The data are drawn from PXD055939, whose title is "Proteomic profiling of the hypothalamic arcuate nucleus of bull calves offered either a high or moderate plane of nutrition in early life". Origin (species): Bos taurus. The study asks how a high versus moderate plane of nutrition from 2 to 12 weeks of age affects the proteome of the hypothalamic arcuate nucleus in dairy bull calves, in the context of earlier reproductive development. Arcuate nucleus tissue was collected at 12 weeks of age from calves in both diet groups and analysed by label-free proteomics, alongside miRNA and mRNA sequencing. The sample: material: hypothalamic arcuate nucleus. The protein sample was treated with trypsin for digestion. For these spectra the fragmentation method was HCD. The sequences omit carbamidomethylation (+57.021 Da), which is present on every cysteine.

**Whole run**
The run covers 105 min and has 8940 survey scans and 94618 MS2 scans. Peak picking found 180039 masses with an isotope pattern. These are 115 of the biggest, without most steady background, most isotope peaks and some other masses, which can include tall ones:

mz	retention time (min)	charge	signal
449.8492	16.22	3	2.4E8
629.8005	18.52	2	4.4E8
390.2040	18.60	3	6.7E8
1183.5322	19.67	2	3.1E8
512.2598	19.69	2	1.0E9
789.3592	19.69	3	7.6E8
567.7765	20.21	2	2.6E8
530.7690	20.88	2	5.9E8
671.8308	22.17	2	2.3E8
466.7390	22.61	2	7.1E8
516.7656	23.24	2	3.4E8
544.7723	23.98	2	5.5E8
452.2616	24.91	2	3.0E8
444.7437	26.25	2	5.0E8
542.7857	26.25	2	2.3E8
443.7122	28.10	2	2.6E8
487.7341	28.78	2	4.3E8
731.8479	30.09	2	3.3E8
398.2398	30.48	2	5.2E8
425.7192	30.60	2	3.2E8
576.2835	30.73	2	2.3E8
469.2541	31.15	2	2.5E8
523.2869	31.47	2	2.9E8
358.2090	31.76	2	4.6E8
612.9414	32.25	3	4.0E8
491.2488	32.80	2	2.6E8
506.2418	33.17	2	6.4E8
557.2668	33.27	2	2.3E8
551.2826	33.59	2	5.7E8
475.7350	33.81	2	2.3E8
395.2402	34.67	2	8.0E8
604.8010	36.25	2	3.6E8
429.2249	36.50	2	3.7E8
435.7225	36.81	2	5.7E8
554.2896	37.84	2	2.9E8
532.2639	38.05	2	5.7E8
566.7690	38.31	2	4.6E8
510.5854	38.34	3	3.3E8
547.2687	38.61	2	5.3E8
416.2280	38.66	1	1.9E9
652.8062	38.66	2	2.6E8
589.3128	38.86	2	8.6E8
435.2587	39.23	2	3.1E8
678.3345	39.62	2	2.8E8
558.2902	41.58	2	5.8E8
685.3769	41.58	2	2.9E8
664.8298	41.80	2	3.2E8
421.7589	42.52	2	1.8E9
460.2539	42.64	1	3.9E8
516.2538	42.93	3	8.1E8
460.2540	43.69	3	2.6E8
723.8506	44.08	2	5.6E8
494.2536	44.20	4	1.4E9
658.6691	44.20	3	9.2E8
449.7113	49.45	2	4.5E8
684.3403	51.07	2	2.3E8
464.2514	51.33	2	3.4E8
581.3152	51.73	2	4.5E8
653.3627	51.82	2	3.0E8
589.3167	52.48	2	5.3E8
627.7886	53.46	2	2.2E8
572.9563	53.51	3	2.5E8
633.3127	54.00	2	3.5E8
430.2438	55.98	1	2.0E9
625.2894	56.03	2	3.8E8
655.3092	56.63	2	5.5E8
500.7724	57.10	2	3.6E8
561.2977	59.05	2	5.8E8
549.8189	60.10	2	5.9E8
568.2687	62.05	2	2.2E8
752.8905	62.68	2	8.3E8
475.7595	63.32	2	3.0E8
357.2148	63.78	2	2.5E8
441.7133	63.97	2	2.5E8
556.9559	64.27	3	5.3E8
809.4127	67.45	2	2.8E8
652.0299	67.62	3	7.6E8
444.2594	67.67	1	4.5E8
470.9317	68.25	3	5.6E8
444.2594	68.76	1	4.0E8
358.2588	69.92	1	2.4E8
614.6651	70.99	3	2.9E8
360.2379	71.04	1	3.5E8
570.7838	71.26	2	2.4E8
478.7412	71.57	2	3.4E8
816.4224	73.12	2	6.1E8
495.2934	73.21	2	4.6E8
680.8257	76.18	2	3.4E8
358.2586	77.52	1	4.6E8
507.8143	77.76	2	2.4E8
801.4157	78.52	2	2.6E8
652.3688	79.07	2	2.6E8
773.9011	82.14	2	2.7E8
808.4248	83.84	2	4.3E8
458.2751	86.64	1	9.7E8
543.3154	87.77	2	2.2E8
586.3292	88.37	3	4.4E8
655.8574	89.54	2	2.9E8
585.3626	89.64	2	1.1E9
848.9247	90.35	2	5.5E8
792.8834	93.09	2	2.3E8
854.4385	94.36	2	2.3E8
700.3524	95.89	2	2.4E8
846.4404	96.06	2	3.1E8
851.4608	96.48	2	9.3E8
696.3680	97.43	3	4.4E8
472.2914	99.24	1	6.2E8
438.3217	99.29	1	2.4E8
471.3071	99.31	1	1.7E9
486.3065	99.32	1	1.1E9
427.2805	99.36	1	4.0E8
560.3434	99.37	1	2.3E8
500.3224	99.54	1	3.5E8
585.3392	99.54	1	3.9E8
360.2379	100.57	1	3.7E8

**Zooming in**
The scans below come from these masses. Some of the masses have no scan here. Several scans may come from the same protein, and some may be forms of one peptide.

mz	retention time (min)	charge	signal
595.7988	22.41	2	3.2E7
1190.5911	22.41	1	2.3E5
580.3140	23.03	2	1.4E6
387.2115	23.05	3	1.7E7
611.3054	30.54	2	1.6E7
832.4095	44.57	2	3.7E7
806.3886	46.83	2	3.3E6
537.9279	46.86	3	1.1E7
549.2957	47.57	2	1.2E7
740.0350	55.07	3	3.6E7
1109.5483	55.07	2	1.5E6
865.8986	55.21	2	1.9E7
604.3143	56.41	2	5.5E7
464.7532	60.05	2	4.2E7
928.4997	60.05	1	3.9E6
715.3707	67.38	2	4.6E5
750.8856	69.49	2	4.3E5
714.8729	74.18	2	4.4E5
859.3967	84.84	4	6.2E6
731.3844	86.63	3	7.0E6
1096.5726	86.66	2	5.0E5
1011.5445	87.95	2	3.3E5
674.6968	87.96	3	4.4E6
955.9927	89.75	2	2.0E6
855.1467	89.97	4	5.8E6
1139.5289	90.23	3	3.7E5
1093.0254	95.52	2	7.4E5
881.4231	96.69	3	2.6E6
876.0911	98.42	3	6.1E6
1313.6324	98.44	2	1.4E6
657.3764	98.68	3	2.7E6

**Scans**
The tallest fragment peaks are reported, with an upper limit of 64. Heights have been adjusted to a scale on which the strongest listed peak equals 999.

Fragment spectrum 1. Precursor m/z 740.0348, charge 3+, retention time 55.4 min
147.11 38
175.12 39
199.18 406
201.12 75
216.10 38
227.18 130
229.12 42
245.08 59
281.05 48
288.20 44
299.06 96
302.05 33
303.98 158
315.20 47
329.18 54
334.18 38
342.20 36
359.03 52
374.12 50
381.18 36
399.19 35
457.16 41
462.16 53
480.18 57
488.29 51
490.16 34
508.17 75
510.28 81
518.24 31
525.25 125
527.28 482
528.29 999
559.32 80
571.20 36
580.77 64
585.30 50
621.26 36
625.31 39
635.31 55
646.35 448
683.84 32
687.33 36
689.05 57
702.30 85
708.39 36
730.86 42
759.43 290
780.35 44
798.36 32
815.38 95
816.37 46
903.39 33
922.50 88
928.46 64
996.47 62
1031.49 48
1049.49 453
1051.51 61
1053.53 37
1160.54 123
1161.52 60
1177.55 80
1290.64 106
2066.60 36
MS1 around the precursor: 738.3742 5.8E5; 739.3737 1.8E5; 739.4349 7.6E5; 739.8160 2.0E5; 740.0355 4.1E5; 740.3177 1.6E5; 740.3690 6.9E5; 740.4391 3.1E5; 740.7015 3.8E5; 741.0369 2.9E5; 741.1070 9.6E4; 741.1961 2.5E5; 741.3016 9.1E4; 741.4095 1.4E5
What each peak is: y1 at 147.11; y5 at 635.31; y9 at 1049.49; y9++ at 525.25; y10 at 1177.55; y11 at 1290.64; y17++ at 996.47; b2 at 227.18; b3 at 342.20; b7 at 815.38; b8 at 928.46; y9-H2O at 1031.49; y10-NH3 at 1160.54; y10-NH3++ at 580.77; b7-NH3 at 798.36; a2 at 199.18; internal TNI at 329.18; internal DEE at 374.12
Interpretation: LIDEETNIIQPSTEHTYSK [90%]

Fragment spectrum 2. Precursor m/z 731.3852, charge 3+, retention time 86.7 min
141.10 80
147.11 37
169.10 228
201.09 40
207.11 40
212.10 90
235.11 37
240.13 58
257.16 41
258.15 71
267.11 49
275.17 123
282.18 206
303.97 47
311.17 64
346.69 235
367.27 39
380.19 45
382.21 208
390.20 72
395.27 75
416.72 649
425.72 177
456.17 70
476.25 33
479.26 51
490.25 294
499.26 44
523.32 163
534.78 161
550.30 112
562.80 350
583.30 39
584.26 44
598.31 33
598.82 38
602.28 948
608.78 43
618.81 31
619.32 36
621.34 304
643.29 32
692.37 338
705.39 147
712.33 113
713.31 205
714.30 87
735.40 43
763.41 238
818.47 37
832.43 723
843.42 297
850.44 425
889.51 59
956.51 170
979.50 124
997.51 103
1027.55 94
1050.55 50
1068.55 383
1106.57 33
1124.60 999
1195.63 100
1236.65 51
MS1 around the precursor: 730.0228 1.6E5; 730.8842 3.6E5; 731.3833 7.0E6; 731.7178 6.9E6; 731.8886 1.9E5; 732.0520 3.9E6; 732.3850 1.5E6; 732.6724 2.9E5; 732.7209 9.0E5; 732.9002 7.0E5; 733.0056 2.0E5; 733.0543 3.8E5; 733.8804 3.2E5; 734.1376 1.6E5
What each peak is: y1 at 147.11; y2 at 275.17; y3 at 390.20; y5 at 602.28; y7 at 843.42; y8 at 956.51; y9 at 1027.55; y10 at 1124.60; y10++ at 562.80; y11 at 1195.63; y11++ at 598.31; b2 at 267.11; b3 at 380.19; b4 at 479.26; b4++ at 240.13; b5 at 550.30; b6 at 621.34; b6++ at 311.17; b7 at 692.37; b7++ at 346.69; b8 at 763.41; b8++ at 382.21; b9 at 850.44; b9++ at 425.72; b10 at 997.51; b10++ at 499.26; b11 at 1068.55; b11++ at 534.78; b12++ at 583.30; b13 at 1236.65; y2-H2O at 257.16; y2-NH3 at 258.15; y5-H2O at 584.26; y6-H2O at 712.33; y6-NH3 at 713.31; b9-H2O at 832.43; b9-H2O++ at 416.72; b10-H2O at 979.50; b10-H2O++ at 490.25; b11-H2O at 1050.55; internal AP-CO at 141.10; internal AP at 169.10; internal SF-CO at 207.11; internal SF at 235.11; internal PAL at 282.18; internal PALL at 395.27; internal QPDD at 456.17; internal PALLQ at 523.32; y11++ isotope at 598.82
Interpretation: HEIVAAAASFAPALLQPDDQK [99%]
Looks chimeric with: AEEELALPGGFLSK (2+), giving b2 at 201.09; b6 at 643.29; y7 at 705.39; y8 at 818.47; y9 at 889.51

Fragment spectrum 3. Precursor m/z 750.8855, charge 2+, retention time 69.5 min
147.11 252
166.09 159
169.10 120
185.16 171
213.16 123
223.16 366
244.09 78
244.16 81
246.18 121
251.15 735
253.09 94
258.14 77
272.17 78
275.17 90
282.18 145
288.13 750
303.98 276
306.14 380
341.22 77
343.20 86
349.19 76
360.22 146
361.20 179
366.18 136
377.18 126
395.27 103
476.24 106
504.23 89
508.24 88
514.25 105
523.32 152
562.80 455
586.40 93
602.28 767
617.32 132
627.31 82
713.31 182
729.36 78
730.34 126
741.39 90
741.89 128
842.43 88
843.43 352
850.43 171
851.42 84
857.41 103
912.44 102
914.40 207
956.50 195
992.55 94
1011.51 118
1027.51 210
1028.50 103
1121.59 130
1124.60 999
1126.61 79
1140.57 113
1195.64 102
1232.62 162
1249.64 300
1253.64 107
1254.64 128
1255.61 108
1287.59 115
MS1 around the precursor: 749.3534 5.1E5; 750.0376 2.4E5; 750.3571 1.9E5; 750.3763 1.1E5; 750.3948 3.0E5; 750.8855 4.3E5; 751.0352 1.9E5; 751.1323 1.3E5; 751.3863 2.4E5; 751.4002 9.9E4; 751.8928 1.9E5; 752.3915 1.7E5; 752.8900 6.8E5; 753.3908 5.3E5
Compared with scan 2, this peptide measures about 691.38 Da lighter. Shared peaks include that scan's y1, y2, y5, y7, y8, y10, y10++ and y11. Moved by the same mass: that scan's b11 to 377.18 (b4 here).
What each peak is: y1 at 147.11; y2 at 275.17; y5 at 602.28; y6 at 730.34; y7 at 843.43; y8 at 956.50; y10 at 1124.60; y10++ at 562.80; y11 at 1195.64; b3 at 306.14; b4 at 377.18; y2-NH3 at 258.14; y6-NH3 at 713.31; b3-H2O at 288.13; a4 at 349.19; parent-H2O++ at 741.89; internal AP at 169.10; internal DQ at 244.09; internal PAL at 282.18; internal PALL at 395.27; internal PALLQ at 523.32
Interpretation: ASFAPALLQPDDQK [99%]

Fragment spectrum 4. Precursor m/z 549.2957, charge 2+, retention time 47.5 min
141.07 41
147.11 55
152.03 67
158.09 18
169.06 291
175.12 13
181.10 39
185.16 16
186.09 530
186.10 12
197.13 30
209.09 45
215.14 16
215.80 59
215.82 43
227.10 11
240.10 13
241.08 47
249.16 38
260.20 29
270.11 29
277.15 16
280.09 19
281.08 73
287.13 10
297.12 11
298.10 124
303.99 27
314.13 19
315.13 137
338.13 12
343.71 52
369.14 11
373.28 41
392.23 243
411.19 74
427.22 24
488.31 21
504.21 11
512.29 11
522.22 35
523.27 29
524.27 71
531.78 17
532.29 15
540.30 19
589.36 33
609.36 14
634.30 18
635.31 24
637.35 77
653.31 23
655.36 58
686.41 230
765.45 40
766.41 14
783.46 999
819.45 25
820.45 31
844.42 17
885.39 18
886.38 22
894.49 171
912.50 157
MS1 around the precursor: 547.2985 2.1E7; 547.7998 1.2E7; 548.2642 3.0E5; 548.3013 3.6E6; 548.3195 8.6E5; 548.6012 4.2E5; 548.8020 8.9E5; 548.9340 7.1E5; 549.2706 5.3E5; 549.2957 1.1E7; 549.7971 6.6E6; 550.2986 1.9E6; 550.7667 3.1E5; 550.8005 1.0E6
What each peak is: y1 at 147.11; y2 at 260.20; y3 at 373.28; y4 at 488.31; y5 at 589.36; y6 at 686.41; y6++ at 343.71; y7 at 783.46; y7++ at 392.23; y8 at 912.50; b2 at 186.09; b3 at 315.13; y7-H2O at 765.45; y8-H2O at 894.49; b2-NH3 at 169.06; b3-H2O at 297.12; b3-NH3 at 298.10; a2 at 158.09; a3 at 287.13; internal EP-H2O at 209.09; internal EP at 227.10; internal PTD at 314.13; internal PPTD at 411.19; internal PTDI at 427.22; internal PPTDI at 524.27; internal PTDIL at 540.30; internal PPTDIL at 637.35
Interpretation: GQEPPTDILK [99%]

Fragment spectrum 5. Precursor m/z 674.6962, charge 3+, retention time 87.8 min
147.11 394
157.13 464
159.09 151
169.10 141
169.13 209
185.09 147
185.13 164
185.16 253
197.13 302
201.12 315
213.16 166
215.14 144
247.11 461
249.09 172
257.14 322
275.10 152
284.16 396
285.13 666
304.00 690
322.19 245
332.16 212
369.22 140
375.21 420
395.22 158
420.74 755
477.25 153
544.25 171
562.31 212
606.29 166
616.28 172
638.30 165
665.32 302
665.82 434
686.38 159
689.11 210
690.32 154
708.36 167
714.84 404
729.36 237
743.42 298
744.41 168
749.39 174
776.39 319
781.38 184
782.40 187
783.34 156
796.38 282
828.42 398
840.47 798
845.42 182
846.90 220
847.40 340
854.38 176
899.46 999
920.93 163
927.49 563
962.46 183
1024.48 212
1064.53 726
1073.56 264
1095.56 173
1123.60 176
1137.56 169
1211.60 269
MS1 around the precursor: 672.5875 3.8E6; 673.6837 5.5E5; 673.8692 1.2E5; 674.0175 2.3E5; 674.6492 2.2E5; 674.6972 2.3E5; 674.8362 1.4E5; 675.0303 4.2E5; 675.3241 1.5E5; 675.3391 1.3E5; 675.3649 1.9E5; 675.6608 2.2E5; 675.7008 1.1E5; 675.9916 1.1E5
What each peak is: y1 at 147.11; y3 at 375.21; y6 at 686.38; y7 at 743.42; y8 at 840.47; y8++ at 420.74; y9 at 927.49; y11 at 1123.60; y11++ at 562.31; b5 at 616.28; b6 at 729.36; b7 at 828.42; b8 at 899.46; b10 at 1095.56; b14-H2O++ at 708.36; internal PVS at 284.16; imm. W at 159.09
Interpretation: KDEWGLVAPVSPGPLTPMK [99%]

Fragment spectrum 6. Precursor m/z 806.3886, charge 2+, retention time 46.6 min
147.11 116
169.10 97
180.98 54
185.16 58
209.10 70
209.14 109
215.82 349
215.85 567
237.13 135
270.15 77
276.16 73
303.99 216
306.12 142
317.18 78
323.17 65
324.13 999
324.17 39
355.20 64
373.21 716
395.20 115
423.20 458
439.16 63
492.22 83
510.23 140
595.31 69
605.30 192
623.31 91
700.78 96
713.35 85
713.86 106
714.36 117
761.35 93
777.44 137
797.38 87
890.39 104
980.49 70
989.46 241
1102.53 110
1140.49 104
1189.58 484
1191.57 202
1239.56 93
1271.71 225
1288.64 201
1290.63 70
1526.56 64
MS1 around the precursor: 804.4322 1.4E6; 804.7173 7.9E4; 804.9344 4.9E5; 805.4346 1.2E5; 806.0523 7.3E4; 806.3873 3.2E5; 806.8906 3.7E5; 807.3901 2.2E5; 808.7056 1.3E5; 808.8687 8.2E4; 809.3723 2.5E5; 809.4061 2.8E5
What each peak is: y1 at 147.11; y2 at 276.16; y3 at 373.21; y6 at 761.35; y7 at 890.39; y8 at 989.46; y9 at 1102.53; y10 at 1189.58; y11 at 1288.64; y12++ at 713.35; b3 at 324.13; b4 at 423.20; b5 at 510.23; b6 at 623.31; b10 at 1140.49; b11 at 1239.56; y3-H2O at 355.20; b3-H2O at 306.12; b5-H2O at 492.22; b6-H2O at 605.30; a4 at 395.20; parent-H2O++ at 797.38; internal AH at 209.10; internal HV-CO at 209.14; internal HV at 237.13; internal HVS at 324.17; y12++ isotope at 713.86; y12++ 2nd isotope at 714.36
Interpretation: DAHVSIVEECVPEK [99%]

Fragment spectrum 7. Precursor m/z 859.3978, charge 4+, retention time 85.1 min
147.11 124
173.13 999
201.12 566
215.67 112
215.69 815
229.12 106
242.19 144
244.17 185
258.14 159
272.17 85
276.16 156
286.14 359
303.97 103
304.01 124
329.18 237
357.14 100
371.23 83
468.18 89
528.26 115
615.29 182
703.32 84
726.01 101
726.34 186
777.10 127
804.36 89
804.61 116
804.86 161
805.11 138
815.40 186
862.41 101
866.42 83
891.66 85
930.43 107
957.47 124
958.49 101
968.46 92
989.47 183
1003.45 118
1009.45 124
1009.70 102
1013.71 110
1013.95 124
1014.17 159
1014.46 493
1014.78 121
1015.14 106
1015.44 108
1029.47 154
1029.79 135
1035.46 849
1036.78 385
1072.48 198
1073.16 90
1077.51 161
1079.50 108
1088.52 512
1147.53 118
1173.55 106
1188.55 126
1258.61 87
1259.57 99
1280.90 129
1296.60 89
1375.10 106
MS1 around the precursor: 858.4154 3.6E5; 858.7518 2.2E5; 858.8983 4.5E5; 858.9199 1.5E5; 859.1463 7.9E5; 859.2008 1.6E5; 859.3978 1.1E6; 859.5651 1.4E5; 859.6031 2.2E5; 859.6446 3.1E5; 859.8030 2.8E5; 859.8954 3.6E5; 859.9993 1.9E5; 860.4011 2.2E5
What each peak is: y1 at 147.11; y4 at 528.26; y5 at 615.29; y7 at 815.40; y8 at 930.43; y9 at 1077.51; y12++ at 703.32; y17++ at 989.47; y22+++ at 862.41; y27+++ at 1035.46; b2 at 201.12; b3 at 329.18; b18++ at 1014.46; y11-H2O at 1259.57; y17-CH4SO++ at 957.47; a2 at 173.13; internal PGSD at 357.14
Interpretation: SIQPGSDYYELSDTRESVQEAFDTVSPM[Oxidation]HK at M+2 [75%] or SIQPGSDYYELSDTRESVQEAFDTVSP[Oxidation]MHK at M+2 [10%]

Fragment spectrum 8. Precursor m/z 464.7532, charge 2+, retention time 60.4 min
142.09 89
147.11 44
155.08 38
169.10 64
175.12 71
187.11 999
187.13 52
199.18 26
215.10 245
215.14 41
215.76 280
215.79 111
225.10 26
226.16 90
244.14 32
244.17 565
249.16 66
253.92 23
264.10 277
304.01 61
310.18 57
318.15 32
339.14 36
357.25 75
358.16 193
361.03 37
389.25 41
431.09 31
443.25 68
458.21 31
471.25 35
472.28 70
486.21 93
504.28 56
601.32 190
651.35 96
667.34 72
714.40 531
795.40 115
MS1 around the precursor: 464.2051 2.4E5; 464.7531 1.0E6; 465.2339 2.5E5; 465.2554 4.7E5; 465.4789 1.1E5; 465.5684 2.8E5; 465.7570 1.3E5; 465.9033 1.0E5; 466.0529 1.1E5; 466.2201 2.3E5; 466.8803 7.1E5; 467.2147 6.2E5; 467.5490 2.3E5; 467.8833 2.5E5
What each peak is: y1 at 147.11; y2 at 244.17; y3 at 357.25; y4 at 472.28; y5 at 601.32; y6 at 714.40; b2 at 215.10; y2-H2O at 226.16; b3-H2O at 310.18; a2 at 187.11; internal LED at 358.16; internal LEDI at 471.25
Interpretation: DVLEDIPK [99%]
Looks chimeric with: HSNFLGAYDTIR (3+), giving y1 at 175.12; b2 at 225.10; b3 at 339.14; y3 at 389.25; b4 at 486.21; y4 at 504.28; y5 at 667.34; y7 at 795.40

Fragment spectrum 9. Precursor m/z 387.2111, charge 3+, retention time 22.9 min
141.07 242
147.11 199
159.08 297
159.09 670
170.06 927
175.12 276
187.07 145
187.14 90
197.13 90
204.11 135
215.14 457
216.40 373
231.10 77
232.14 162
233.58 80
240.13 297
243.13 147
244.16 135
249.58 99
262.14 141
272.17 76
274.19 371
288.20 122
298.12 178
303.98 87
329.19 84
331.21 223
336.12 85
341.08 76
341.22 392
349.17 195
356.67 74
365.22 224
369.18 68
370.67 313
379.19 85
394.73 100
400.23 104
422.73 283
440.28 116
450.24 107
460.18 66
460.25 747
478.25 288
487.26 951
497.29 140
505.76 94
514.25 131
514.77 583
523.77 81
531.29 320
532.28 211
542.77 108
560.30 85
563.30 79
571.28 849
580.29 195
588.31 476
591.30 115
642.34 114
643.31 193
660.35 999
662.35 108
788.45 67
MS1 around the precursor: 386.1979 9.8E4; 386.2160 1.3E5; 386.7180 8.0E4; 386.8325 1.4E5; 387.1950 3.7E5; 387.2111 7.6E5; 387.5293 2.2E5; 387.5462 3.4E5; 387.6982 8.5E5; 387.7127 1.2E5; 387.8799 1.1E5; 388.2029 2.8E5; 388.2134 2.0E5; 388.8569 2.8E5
What each peak is: y1 at 147.11; y2 at 262.14; y3 at 349.17; y5 at 563.30; y6 at 660.35; y7 at 788.45; y7++ at 394.73; y9++ at 523.77; b2 at 243.13; y6-H2O at 642.34; y8-H2O++ at 450.24; y9-H2O++ at 514.77; a2 at 215.14; internal KPTI at 440.28
Interpretation: LEEKPTISDK [99%]

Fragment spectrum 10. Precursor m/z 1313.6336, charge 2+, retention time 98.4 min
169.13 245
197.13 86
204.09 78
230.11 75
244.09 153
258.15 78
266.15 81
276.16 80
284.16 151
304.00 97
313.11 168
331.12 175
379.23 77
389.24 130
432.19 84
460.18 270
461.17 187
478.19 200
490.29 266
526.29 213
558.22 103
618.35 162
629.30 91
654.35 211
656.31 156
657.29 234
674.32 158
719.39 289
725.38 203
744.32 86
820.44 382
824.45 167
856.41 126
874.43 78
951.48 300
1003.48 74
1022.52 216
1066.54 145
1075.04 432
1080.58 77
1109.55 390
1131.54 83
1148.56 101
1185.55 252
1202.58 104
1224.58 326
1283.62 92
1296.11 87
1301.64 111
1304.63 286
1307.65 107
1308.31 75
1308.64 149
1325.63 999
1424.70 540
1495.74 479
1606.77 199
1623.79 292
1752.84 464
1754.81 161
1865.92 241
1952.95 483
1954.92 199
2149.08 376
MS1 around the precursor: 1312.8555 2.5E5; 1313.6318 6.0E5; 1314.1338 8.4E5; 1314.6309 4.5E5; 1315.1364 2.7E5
What each peak is: y2 at 276.16; y3 at 389.24; y4 at 490.29; y5 at 618.35; y6 at 719.39; y7 at 820.44; y8 at 951.48; y9 at 1022.52; y10 at 1109.55; y11 at 1224.58; y12 at 1325.63; y13 at 1424.70; y14 at 1495.74; y15 at 1623.79; y16 at 1752.84; y17 at 1865.92; y18 at 1952.95; y20 at 2149.08; y20++ at 1075.04; y21++ at 1148.56; b2 at 244.09; b3 at 331.12; b4 at 478.19; b6 at 674.32; b8 at 874.43; b9 at 1003.48; b10 at 1131.54; b11 at 1202.58; b12 at 1301.64; y2-H2O at 258.15; y15-NH3 at 1606.77; y20-NH3++ at 1066.54; b3-H2O at 313.11; b4-H2O at 460.18; b4-NH3 at 461.17; b5-NH3 at 558.22; b6-H2O at 656.31; b6-NH3 at 657.29; b7-NH3 at 744.32; b11-NH3 at 1185.55; b12-H2O at 1283.62; parent-H2O++ at 1304.63; internal PV-CO at 169.13; internal PV at 197.13; internal TQ at 230.11; internal PVS-H2O at 266.15; internal PVS at 284.16; internal PVSLE at 526.29; internal PVSLEQ at 654.35
Interpretation: QDSFPVSLEQAVTDSAMTTQTLEK [99%]

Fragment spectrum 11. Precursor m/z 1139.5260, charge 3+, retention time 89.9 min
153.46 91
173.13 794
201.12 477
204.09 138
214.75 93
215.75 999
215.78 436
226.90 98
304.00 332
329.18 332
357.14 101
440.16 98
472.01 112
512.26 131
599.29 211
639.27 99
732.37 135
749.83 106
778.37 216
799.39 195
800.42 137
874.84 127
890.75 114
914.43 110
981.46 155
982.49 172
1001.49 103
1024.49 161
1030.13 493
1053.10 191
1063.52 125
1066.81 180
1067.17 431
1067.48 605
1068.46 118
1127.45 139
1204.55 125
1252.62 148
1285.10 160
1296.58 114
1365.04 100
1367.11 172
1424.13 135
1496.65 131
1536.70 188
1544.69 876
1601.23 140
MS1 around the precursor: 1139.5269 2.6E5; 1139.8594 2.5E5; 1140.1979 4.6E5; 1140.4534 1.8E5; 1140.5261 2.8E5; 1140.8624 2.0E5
What each peak is: y4 at 512.26; y5 at 599.29; y7 at 799.39; y8 at 914.43; y17++ at 981.46; y22++ at 1285.10; y24++ at 1424.13; y27++ at 1544.69; y27+++ at 1030.13; b2 at 201.12; b3 at 329.18; a2 at 173.13; internal PGSD at 357.14
Interpretation: SIQPGSDYYELSDTRESVQEAFDTVSPMHK [90%]

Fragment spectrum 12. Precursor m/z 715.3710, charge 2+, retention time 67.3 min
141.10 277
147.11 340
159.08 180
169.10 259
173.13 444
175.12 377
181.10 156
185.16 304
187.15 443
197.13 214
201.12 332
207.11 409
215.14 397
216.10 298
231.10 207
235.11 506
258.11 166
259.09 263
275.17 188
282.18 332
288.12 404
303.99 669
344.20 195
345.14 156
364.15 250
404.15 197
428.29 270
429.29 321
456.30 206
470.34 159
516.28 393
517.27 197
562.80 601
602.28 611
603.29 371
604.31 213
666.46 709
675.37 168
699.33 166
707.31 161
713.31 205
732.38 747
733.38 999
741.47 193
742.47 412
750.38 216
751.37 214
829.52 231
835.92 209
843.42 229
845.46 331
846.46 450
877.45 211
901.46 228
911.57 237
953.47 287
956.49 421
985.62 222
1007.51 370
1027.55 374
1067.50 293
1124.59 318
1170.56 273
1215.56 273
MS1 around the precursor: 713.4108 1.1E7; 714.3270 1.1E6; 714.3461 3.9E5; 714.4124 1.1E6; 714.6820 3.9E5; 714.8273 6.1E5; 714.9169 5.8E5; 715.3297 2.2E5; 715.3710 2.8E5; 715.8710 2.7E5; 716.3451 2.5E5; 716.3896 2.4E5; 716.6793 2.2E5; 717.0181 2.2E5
Compared with scan 3, the neutral mass is about 71.03 Da lighter. The peaks in common include that scan's y1, y2, y5, y7, y8, y10 and y10++. Shifted by that mass: scan 3's b3 to 235.11 (b2 here).
What each peak is: y1 at 147.11; y2 at 275.17; y5 at 602.28; y7 at 843.42; y8 at 956.49; y9 at 1027.55; y10 at 1124.59; y10++ at 562.80; b2 at 235.11; y6-NH3 at 713.31; a2 at 207.11; internal PAL at 282.18
Interpretation: SFAPALLQPDDQK [99%]

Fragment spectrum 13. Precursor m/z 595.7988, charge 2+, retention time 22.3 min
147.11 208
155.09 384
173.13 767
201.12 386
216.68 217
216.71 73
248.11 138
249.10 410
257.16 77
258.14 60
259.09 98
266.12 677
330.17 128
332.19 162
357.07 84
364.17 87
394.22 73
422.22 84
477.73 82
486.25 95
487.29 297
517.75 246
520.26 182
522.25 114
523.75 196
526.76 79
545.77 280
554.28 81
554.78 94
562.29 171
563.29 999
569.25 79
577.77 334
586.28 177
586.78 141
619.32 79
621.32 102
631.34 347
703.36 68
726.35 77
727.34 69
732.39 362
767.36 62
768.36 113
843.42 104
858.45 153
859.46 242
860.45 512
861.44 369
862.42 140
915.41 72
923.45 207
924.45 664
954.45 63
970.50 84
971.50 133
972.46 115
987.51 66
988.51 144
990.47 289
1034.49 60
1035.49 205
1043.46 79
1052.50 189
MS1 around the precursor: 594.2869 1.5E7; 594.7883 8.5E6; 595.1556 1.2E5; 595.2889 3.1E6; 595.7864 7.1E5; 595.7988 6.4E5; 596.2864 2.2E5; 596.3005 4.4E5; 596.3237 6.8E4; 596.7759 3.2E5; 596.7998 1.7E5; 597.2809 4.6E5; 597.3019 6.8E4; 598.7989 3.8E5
What each peak is: y1 at 147.11; y5 at 487.29; y7 at 631.34; y8 at 732.39; y9 at 861.44; y10 at 990.47; b2 at 201.12; b3 at 330.17; y9-H2O at 843.42; y9-H2O++ at 422.22; y10-H2O at 972.46; a2 at 173.13
Interpretation: SLEETGSPATAK [99%]

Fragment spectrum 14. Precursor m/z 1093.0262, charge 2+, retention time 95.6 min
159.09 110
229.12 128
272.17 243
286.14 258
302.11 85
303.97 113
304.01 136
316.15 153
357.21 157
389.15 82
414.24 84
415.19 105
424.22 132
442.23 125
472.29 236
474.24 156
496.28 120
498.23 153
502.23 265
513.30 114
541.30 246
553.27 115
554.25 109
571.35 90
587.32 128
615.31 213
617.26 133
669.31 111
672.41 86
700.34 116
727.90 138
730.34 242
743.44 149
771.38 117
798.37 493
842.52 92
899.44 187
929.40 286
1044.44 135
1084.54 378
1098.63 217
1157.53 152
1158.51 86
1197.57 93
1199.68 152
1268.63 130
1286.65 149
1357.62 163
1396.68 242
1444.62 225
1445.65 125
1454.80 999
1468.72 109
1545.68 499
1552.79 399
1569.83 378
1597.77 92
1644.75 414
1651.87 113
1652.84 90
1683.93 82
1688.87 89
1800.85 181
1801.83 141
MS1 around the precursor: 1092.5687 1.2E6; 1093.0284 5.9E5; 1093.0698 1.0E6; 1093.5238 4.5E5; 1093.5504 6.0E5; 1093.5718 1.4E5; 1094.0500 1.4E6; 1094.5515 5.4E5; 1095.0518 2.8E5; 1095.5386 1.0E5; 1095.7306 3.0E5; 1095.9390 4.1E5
What each peak is: y4 at 554.25; y6 at 798.37; y7 at 929.40; y8 at 1044.44; y9 at 1157.53; y11 at 1357.62; y12 at 1444.62; y13 at 1545.68; y14 at 1644.75; y16 at 1800.85; b2 at 229.12; b3 at 286.14; b5 at 442.23; b6 at 541.30; b5-H2O at 424.22; a5 at 414.24; a6 at 513.30; internal GVVT at 357.21
Interpretation: VEGVGVVTSAELDMPFYEDK [99%]

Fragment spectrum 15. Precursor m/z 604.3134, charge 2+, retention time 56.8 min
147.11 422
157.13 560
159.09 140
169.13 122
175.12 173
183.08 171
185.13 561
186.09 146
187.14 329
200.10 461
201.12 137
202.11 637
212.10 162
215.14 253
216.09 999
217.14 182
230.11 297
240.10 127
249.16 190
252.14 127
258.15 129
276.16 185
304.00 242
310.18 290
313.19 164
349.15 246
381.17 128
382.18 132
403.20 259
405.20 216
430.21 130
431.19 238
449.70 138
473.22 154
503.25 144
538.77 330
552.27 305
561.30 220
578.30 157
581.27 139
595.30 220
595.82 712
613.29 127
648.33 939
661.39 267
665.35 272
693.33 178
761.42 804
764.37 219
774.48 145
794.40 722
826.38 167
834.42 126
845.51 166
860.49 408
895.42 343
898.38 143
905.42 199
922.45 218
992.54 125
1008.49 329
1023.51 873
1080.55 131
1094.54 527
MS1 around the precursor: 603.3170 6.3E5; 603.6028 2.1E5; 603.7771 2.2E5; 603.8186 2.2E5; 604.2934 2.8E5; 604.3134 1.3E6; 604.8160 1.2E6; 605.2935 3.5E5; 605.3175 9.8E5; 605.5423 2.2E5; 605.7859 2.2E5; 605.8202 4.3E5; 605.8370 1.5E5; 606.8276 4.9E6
What each peak is: y1 at 147.11; y2 at 276.16; y3 at 405.20; y4 at 552.27; y5 at 665.35; y6 at 794.40; y7 at 922.45; y8 at 1023.51; y9 at 1094.54; b2 at 185.13; y2-H2O at 258.15; y5-NH3 at 648.33; y7-NH3 at 905.42; y8-H2O++ at 503.25; y9-H2O++ at 538.77; a2 at 157.13; parent-H2O++ at 595.30
Interpretation: IATQELFEEK [99%]
Looks chimeric with: AQLMADFQAGR (2+), giving y1 at 175.12; b2 at 200.10; b3 at 313.19; y5 at 578.30; y6 at 693.33; y7 at 764.37; y9 at 1008.49

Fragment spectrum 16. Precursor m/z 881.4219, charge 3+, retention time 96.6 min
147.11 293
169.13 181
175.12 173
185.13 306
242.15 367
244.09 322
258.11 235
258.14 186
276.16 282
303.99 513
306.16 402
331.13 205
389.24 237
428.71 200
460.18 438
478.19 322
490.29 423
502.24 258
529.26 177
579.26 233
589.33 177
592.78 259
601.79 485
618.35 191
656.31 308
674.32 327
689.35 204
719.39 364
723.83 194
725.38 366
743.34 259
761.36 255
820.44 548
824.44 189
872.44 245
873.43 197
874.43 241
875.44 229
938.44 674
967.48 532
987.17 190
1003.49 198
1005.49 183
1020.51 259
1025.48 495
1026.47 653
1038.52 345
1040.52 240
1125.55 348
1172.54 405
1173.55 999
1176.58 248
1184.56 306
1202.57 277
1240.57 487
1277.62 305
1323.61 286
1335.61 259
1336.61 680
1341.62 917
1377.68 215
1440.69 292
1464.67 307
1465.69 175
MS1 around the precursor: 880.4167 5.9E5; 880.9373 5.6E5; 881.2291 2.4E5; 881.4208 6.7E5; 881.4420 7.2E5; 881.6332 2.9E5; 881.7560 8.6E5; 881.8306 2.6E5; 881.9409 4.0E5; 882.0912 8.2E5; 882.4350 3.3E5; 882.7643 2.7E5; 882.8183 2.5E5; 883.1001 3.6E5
Compared with scan 10, this peptide measures about 15.99 Da heavier. The peaks in common include that scan's b8, b11, y2, y3, y4, y5, y6 and y7. Moved by the same mass: scan 10's y8 to 967.48, y9 to 1038.52, y10 to 1125.55, y11 to 1240.57, y12 to 1341.62.
What each peak is: y1 at 147.11; y2 at 276.16; y3 at 389.24; y4 at 490.29; y5 at 618.35; y6 at 719.39; y7 at 820.44; y8 at 967.48; y9 at 1038.52; y10 at 1125.55; y11 at 1240.57; y12 at 1341.62; y13 at 1440.69; b2 at 244.09; b3 at 331.13; b4 at 478.19; b6 at 674.32; b7 at 761.36; b8 at 874.43; b11 at 1202.57; y2-H2O at 258.14; y9-H2O at 1020.51; y11-CH4SO at 1176.58; y12-CH4SO at 1277.62; y12-H2O at 1323.61; b4-H2O at 460.18; b6-H2O at 656.31; b7-H2O at 743.34; b11-H2O at 1184.56; internal EQ at 258.11
Interpretation: QDSFPVSLEQAVTDSAM[Oxidation]TTQTLEK [99%]
Looks chimeric with: ALIQYFSPYVSADMR (2+), giving y1 at 175.12; b2 at 185.13; y2 at 306.16; y5 at 579.26; y8 at 938.44; y9 at 1025.48; y10 at 1172.54; y11 at 1335.61

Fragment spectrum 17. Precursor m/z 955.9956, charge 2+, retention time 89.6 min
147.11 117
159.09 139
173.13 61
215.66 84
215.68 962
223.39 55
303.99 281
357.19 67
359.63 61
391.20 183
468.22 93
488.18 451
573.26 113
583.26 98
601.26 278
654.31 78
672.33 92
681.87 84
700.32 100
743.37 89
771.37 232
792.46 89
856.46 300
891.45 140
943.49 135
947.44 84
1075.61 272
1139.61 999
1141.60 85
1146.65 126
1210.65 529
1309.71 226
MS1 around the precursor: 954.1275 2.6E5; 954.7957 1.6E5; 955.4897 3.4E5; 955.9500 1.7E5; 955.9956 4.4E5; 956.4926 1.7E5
What each peak is: y1 at 147.11; y3 at 391.20; y8 at 856.46; y9 at 943.49; y11 at 1139.61; y12 at 1210.65; y13 at 1309.71; b4 at 488.18; b5 at 601.26; b6 at 700.32; b7 at 771.37; y8-CH4SO at 792.46; y11-CH4SO at 1075.61; y12-CH4SO at 1146.65; b5-H2O at 583.26; a5 at 573.26; a7 at 743.37; internal WGL at 357.19; imm. W at 159.09
Interpretation: DEWGLVAPVSPGPLTPM[Oxidation]K at M+1 [70%] or DEWGLVAPVSPGPLTP[Oxidation]MK at M+1 [15%] or DEWGLVAPVSP[Oxidation]GPLTPMK at M+1 [5%]

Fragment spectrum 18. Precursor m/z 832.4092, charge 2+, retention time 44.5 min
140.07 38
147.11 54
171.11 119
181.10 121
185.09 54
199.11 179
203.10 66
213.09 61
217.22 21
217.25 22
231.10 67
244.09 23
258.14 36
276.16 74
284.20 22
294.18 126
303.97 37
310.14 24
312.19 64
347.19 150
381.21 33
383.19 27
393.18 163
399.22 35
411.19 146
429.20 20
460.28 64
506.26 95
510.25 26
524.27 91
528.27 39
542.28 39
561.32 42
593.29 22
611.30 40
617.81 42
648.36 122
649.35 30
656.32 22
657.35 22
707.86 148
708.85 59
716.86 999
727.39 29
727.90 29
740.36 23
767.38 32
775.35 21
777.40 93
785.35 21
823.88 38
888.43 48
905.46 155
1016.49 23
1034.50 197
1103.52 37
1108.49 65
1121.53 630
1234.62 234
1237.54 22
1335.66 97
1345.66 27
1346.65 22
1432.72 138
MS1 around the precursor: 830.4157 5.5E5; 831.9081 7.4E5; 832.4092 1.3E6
What each peak is: y1 at 147.11; y2 at 276.16; y3 at 347.19; y4 at 460.28; y5 at 561.32; y6 at 648.36; y7 at 777.40; y8 at 905.46; y9 at 1034.50; y10 at 1121.53; y11 at 1234.62; y11++ at 617.81; y12 at 1335.66; y13 at 1432.72; y13++ at 716.86; y14++ at 767.38; b2 at 231.10; b4 at 429.20; b5 at 542.28; y2-H2O at 258.14; y8-NH3 at 888.43; y9-H2O at 1016.49; y10-H2O at 1103.52; y13-H2O++ at 707.86; b2-H2O at 213.09; b3-H2O at 310.14; b4-H2O at 411.19; b5-H2O at 524.27; b6-H2O at 611.30; a2 at 203.10; internal TP-CO at 171.11; internal TP-H2O at 181.10; internal TP at 199.11; internal PTL-H2O at 294.18; internal PTL at 312.19; internal PTLS at 399.22; internal PTLSE at 528.27; internal PTLSEQ at 656.32
Interpretation: ETPTLSEQESTLAEK at M+1 [99%]

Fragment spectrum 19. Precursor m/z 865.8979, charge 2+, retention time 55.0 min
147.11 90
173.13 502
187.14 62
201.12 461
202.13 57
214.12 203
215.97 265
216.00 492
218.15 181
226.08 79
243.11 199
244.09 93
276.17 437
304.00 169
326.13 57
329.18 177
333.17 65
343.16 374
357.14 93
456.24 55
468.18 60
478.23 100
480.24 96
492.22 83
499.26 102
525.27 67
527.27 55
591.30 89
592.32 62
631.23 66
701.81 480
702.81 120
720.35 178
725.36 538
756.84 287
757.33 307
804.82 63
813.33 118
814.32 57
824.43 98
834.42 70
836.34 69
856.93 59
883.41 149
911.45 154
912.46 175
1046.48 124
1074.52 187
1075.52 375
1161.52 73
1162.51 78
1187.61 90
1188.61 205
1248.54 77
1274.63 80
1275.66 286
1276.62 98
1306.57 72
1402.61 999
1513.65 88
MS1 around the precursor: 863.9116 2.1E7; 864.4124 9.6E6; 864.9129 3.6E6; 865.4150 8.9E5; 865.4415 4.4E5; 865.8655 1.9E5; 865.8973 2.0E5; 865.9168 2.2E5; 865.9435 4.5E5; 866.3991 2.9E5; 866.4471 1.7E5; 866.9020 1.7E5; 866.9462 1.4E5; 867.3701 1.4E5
Relative to scan 11, this peptide measures about 1685.77 Da lighter. Shared peaks include that scan's b2 and b3. Shifted by that mass, divided by the ion's charge: scan 11's y27++ to 701.81 (y12++ here).
What each peak is: y2 at 276.17; y4 at 478.23; y5 at 591.30; y6 at 720.35; y7 at 883.41; y8 at 1046.48; y10 at 1248.54; y12 at 1402.61; y12++ at 701.81; b2 at 201.12; b3 at 329.18; y13-NH3 at 1513.65; y13-H2O++ at 756.84; a2 at 173.13; internal PGSD at 357.14; y13-H2O++ isotope at 757.33
Interpretation: SIQPGSDYYELSDTR [99%]
Looks chimeric with: VNELSLYSVPEHQSK (2+), giving y1 at 147.11; b2 at 214.12; b3 at 343.16; b4 at 456.24; y6 at 725.36; y7 at 824.43; y8 at 911.45; y9 at 1074.52; y10 at 1187.61; y11 at 1274.63

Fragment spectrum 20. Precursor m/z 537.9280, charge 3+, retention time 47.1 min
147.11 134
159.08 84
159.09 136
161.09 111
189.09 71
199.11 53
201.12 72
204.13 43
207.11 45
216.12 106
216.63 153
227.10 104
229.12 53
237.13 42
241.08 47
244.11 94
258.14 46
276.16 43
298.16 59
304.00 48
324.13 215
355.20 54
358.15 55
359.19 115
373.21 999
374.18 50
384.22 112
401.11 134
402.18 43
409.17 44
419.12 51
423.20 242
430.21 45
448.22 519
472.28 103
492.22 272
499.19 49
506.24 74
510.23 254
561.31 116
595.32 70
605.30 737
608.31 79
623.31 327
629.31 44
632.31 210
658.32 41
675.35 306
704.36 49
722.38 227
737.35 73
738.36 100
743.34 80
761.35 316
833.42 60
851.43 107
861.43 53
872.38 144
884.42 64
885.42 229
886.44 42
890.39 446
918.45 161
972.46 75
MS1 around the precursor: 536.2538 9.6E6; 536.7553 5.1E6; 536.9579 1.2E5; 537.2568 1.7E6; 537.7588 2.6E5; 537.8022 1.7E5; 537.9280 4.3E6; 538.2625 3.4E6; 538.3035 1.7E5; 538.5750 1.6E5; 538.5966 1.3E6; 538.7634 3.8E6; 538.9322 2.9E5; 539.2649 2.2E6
Same neutral mass as scan 6, at another charge and at about the same time. Recurring here: that scan's b4, b5, b6, y1, y2, y3, y6 and y7.
What each peak is: y1 at 147.11; y2 at 276.16; y3 at 373.21; y4 at 472.28; y5 at 632.31; y6 at 761.35; y7 at 890.39; b3 at 324.13; b4 at 423.20; b5 at 510.23; b6 at 623.31; b7 at 722.38; b8 at 851.43; y2-H2O at 258.14; y3-H2O at 355.20; y6-H2O at 743.34; y7-H2O at 872.38; b5-H2O at 492.22; b6-H2O at 605.30; b8-H2O at 833.42; a2 at 159.08; a6 at 595.32; internal PE-CO at 199.11; internal SI at 201.12; internal PE at 227.10; internal VE at 229.12; internal HV at 237.13; internal EEC-H2O at 401.11; internal EEC at 419.12
Interpretation: DAHVSIVEECVPEK [99%]

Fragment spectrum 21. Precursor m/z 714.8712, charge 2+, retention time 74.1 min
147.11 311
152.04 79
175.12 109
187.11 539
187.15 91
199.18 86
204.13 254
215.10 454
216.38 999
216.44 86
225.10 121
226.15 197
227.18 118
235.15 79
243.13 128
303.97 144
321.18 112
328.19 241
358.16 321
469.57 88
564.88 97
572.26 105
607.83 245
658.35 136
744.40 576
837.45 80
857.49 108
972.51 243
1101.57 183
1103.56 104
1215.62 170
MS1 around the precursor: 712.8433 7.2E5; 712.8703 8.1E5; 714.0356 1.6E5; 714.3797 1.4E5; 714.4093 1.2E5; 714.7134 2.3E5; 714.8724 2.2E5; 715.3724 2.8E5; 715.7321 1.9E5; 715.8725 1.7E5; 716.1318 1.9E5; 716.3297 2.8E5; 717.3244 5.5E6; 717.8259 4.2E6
Compared with scan 8, this peptide measures about 500.24 Da heavier. Recurring here: scan 8's b2 and y1. Moved by the same mass: that scan's y2 to 744.40 (y6 here), y3 to 857.49 (y7 here), y4 to 972.51 (y8 here), y5 to 1101.57 (y9 here).
What each peak is: y1 at 147.11; y2 at 204.13; y6 at 744.40; y7 at 857.49; y8 at 972.51; y9 at 1101.57; y10++ at 607.83; b2 at 215.10; b3 at 328.19; b5 at 572.26; a2 at 187.11; internal PK at 226.15; internal LE at 243.13; internal LED at 358.16
Interpretation: DVLEDIPKWEGK [99%]

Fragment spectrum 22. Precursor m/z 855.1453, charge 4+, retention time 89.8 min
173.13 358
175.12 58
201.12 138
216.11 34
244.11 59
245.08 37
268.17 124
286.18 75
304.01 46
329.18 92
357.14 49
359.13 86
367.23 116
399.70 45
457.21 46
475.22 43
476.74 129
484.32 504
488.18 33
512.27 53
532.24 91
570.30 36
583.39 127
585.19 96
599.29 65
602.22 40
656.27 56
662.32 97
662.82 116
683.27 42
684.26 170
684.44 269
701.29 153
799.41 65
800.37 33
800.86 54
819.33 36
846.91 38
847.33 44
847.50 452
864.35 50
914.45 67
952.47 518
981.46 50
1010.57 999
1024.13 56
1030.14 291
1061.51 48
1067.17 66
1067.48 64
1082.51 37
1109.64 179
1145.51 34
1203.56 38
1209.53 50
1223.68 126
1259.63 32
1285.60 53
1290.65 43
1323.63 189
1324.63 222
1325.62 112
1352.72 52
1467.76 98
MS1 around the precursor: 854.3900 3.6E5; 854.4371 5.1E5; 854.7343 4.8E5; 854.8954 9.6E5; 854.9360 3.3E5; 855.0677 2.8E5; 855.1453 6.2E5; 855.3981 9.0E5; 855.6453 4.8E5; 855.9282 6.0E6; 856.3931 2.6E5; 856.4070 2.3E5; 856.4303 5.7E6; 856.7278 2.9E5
What each peak is: y4 at 512.27; y5 at 599.29; y7 at 799.41; y8 at 914.45; y9 at 1061.51; y17++ at 981.46; y19++ at 1082.51; y21++ at 1203.56; y27+++ at 1030.14; b2 at 201.12; b3 at 329.18; a2 at 173.13
Interpretation: SIQPGSDYYELSDTRESVQEAFDTVSPMHK at M+1 [90%]

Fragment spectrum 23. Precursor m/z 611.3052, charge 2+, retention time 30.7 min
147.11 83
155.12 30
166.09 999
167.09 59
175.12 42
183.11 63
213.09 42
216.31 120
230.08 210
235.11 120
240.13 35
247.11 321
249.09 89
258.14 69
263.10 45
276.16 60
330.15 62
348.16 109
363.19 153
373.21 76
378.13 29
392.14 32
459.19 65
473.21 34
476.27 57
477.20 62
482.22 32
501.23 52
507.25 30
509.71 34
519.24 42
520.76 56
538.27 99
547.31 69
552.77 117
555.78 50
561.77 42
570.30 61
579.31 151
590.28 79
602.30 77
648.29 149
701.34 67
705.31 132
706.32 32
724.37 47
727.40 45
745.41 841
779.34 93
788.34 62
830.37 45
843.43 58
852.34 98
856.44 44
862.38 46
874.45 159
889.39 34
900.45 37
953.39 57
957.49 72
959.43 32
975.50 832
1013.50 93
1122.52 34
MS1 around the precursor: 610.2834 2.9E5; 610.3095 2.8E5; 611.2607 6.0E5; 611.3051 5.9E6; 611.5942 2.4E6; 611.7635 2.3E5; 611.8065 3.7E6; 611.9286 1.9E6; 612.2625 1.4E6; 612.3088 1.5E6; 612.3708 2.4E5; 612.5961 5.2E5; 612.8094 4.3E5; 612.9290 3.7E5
What each peak is: y1 at 147.11; y2 at 276.16; y3 at 363.19; y4 at 476.27; y5 at 547.31; y7 at 745.41; y7++ at 373.21; y8 at 874.45; y9 at 975.50; y10 at 1122.52; y10++ at 561.77; b2 at 247.11; b3 at 348.16; b4 at 477.20; y2-H2O at 258.14; y7-H2O at 727.40; y8-H2O at 856.44; y9-H2O at 957.49; y10-H2O++ at 552.77; b2-CH4SO at 183.11; b3-H2O at 330.15; b4-H2O at 459.19; parent-CH4SO++ at 579.31; parent-H2O++ at 602.30; internal M[Oxidation]T at 249.09; internal M[Oxidation]TE at 378.13
Interpretation: VM[Oxidation]TEPTALSEK [99%]

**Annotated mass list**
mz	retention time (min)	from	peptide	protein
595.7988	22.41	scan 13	SLEETGSPATAK	MAP2
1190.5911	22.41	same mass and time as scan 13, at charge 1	SLEETGSPATAK	MAP2
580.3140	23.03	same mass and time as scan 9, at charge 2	LEEKPTISDK	MAP2
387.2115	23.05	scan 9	LEEKPTISDK	MAP2
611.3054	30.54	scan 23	VM[Oxidation]TEPTALSEK	MAP2
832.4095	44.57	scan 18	ETPTLSEQESTLAEK at M+1	MAP2
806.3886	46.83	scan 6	DAHVSIVEECVPEK	MAP2
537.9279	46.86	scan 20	DAHVSIVEECVPEK	MAP2
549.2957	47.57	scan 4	GQEPPTDILK	MAP2
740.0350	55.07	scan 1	LIDEETNIIQPSTEHTYSK	MAP2
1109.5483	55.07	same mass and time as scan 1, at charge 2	LIDEETNIIQPSTEHTYSK	MAP2
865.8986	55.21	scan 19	SIQPGSDYYELSDTR	MAP2
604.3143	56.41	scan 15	IATQELFEEK	MAP2
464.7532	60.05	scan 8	DVLEDIPK	MAP2
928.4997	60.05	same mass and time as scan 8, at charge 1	DVLEDIPK	MAP2
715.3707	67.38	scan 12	SFAPALLQPDDQK	MAP2
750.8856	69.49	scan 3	ASFAPALLQPDDQK	MAP2
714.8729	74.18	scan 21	DVLEDIPKWEGK	MAP2
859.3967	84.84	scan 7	SIQPGSDYYELSDTRESVQEAFDTVSPM[Oxidation]HK at M+2 (site uncertain)	MAP2
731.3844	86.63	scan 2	HEIVAAAASFAPALLQPDDQK	MAP2
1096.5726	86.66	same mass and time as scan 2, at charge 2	HEIVAAAASFAPALLQPDDQK	MAP2
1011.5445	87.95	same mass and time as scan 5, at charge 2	KDEWGLVAPVSPGPLTPMK	MAP2
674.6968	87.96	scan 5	KDEWGLVAPVSPGPLTPMK	MAP2
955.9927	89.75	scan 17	DEWGLVAPVSPGPLTPM[Oxidation]K at M+1 (site uncertain)	MAP2
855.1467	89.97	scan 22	SIQPGSDYYELSDTRESVQEAFDTVSPMHK at M+1	MAP2
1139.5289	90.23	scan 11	SIQPGSDYYELSDTRESVQEAFDTVSPMHK	MAP2
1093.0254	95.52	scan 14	VEGVGVVTSAELDMPFYEDK	MAP2
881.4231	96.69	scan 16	QDSFPVSLEQAVTDSAM[Oxidation]TTQTLEK	MAP2
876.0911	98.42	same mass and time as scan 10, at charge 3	QDSFPVSLEQAVTDSAMTTQTLEK	MAP2
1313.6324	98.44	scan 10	QDSFPVSLEQAVTDSAMTTQTLEK	MAP2
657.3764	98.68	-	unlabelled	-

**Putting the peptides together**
- Scans 1, 2, 3, 4, 5, 6, 7, 8, 9, 10, 11, 12, 13, 14, 15, 16, 17, 18, 19, 20, 21, 22 and 23: 19 peptides of Microtubule-associated protein (MAP2, F1MEW3). These scans cover residues 440-458, 461-472, 496-528, 558-571, 589-603, 609-618, 630-648, 653-707, 715-734 and 753-782 of its 2001 residues.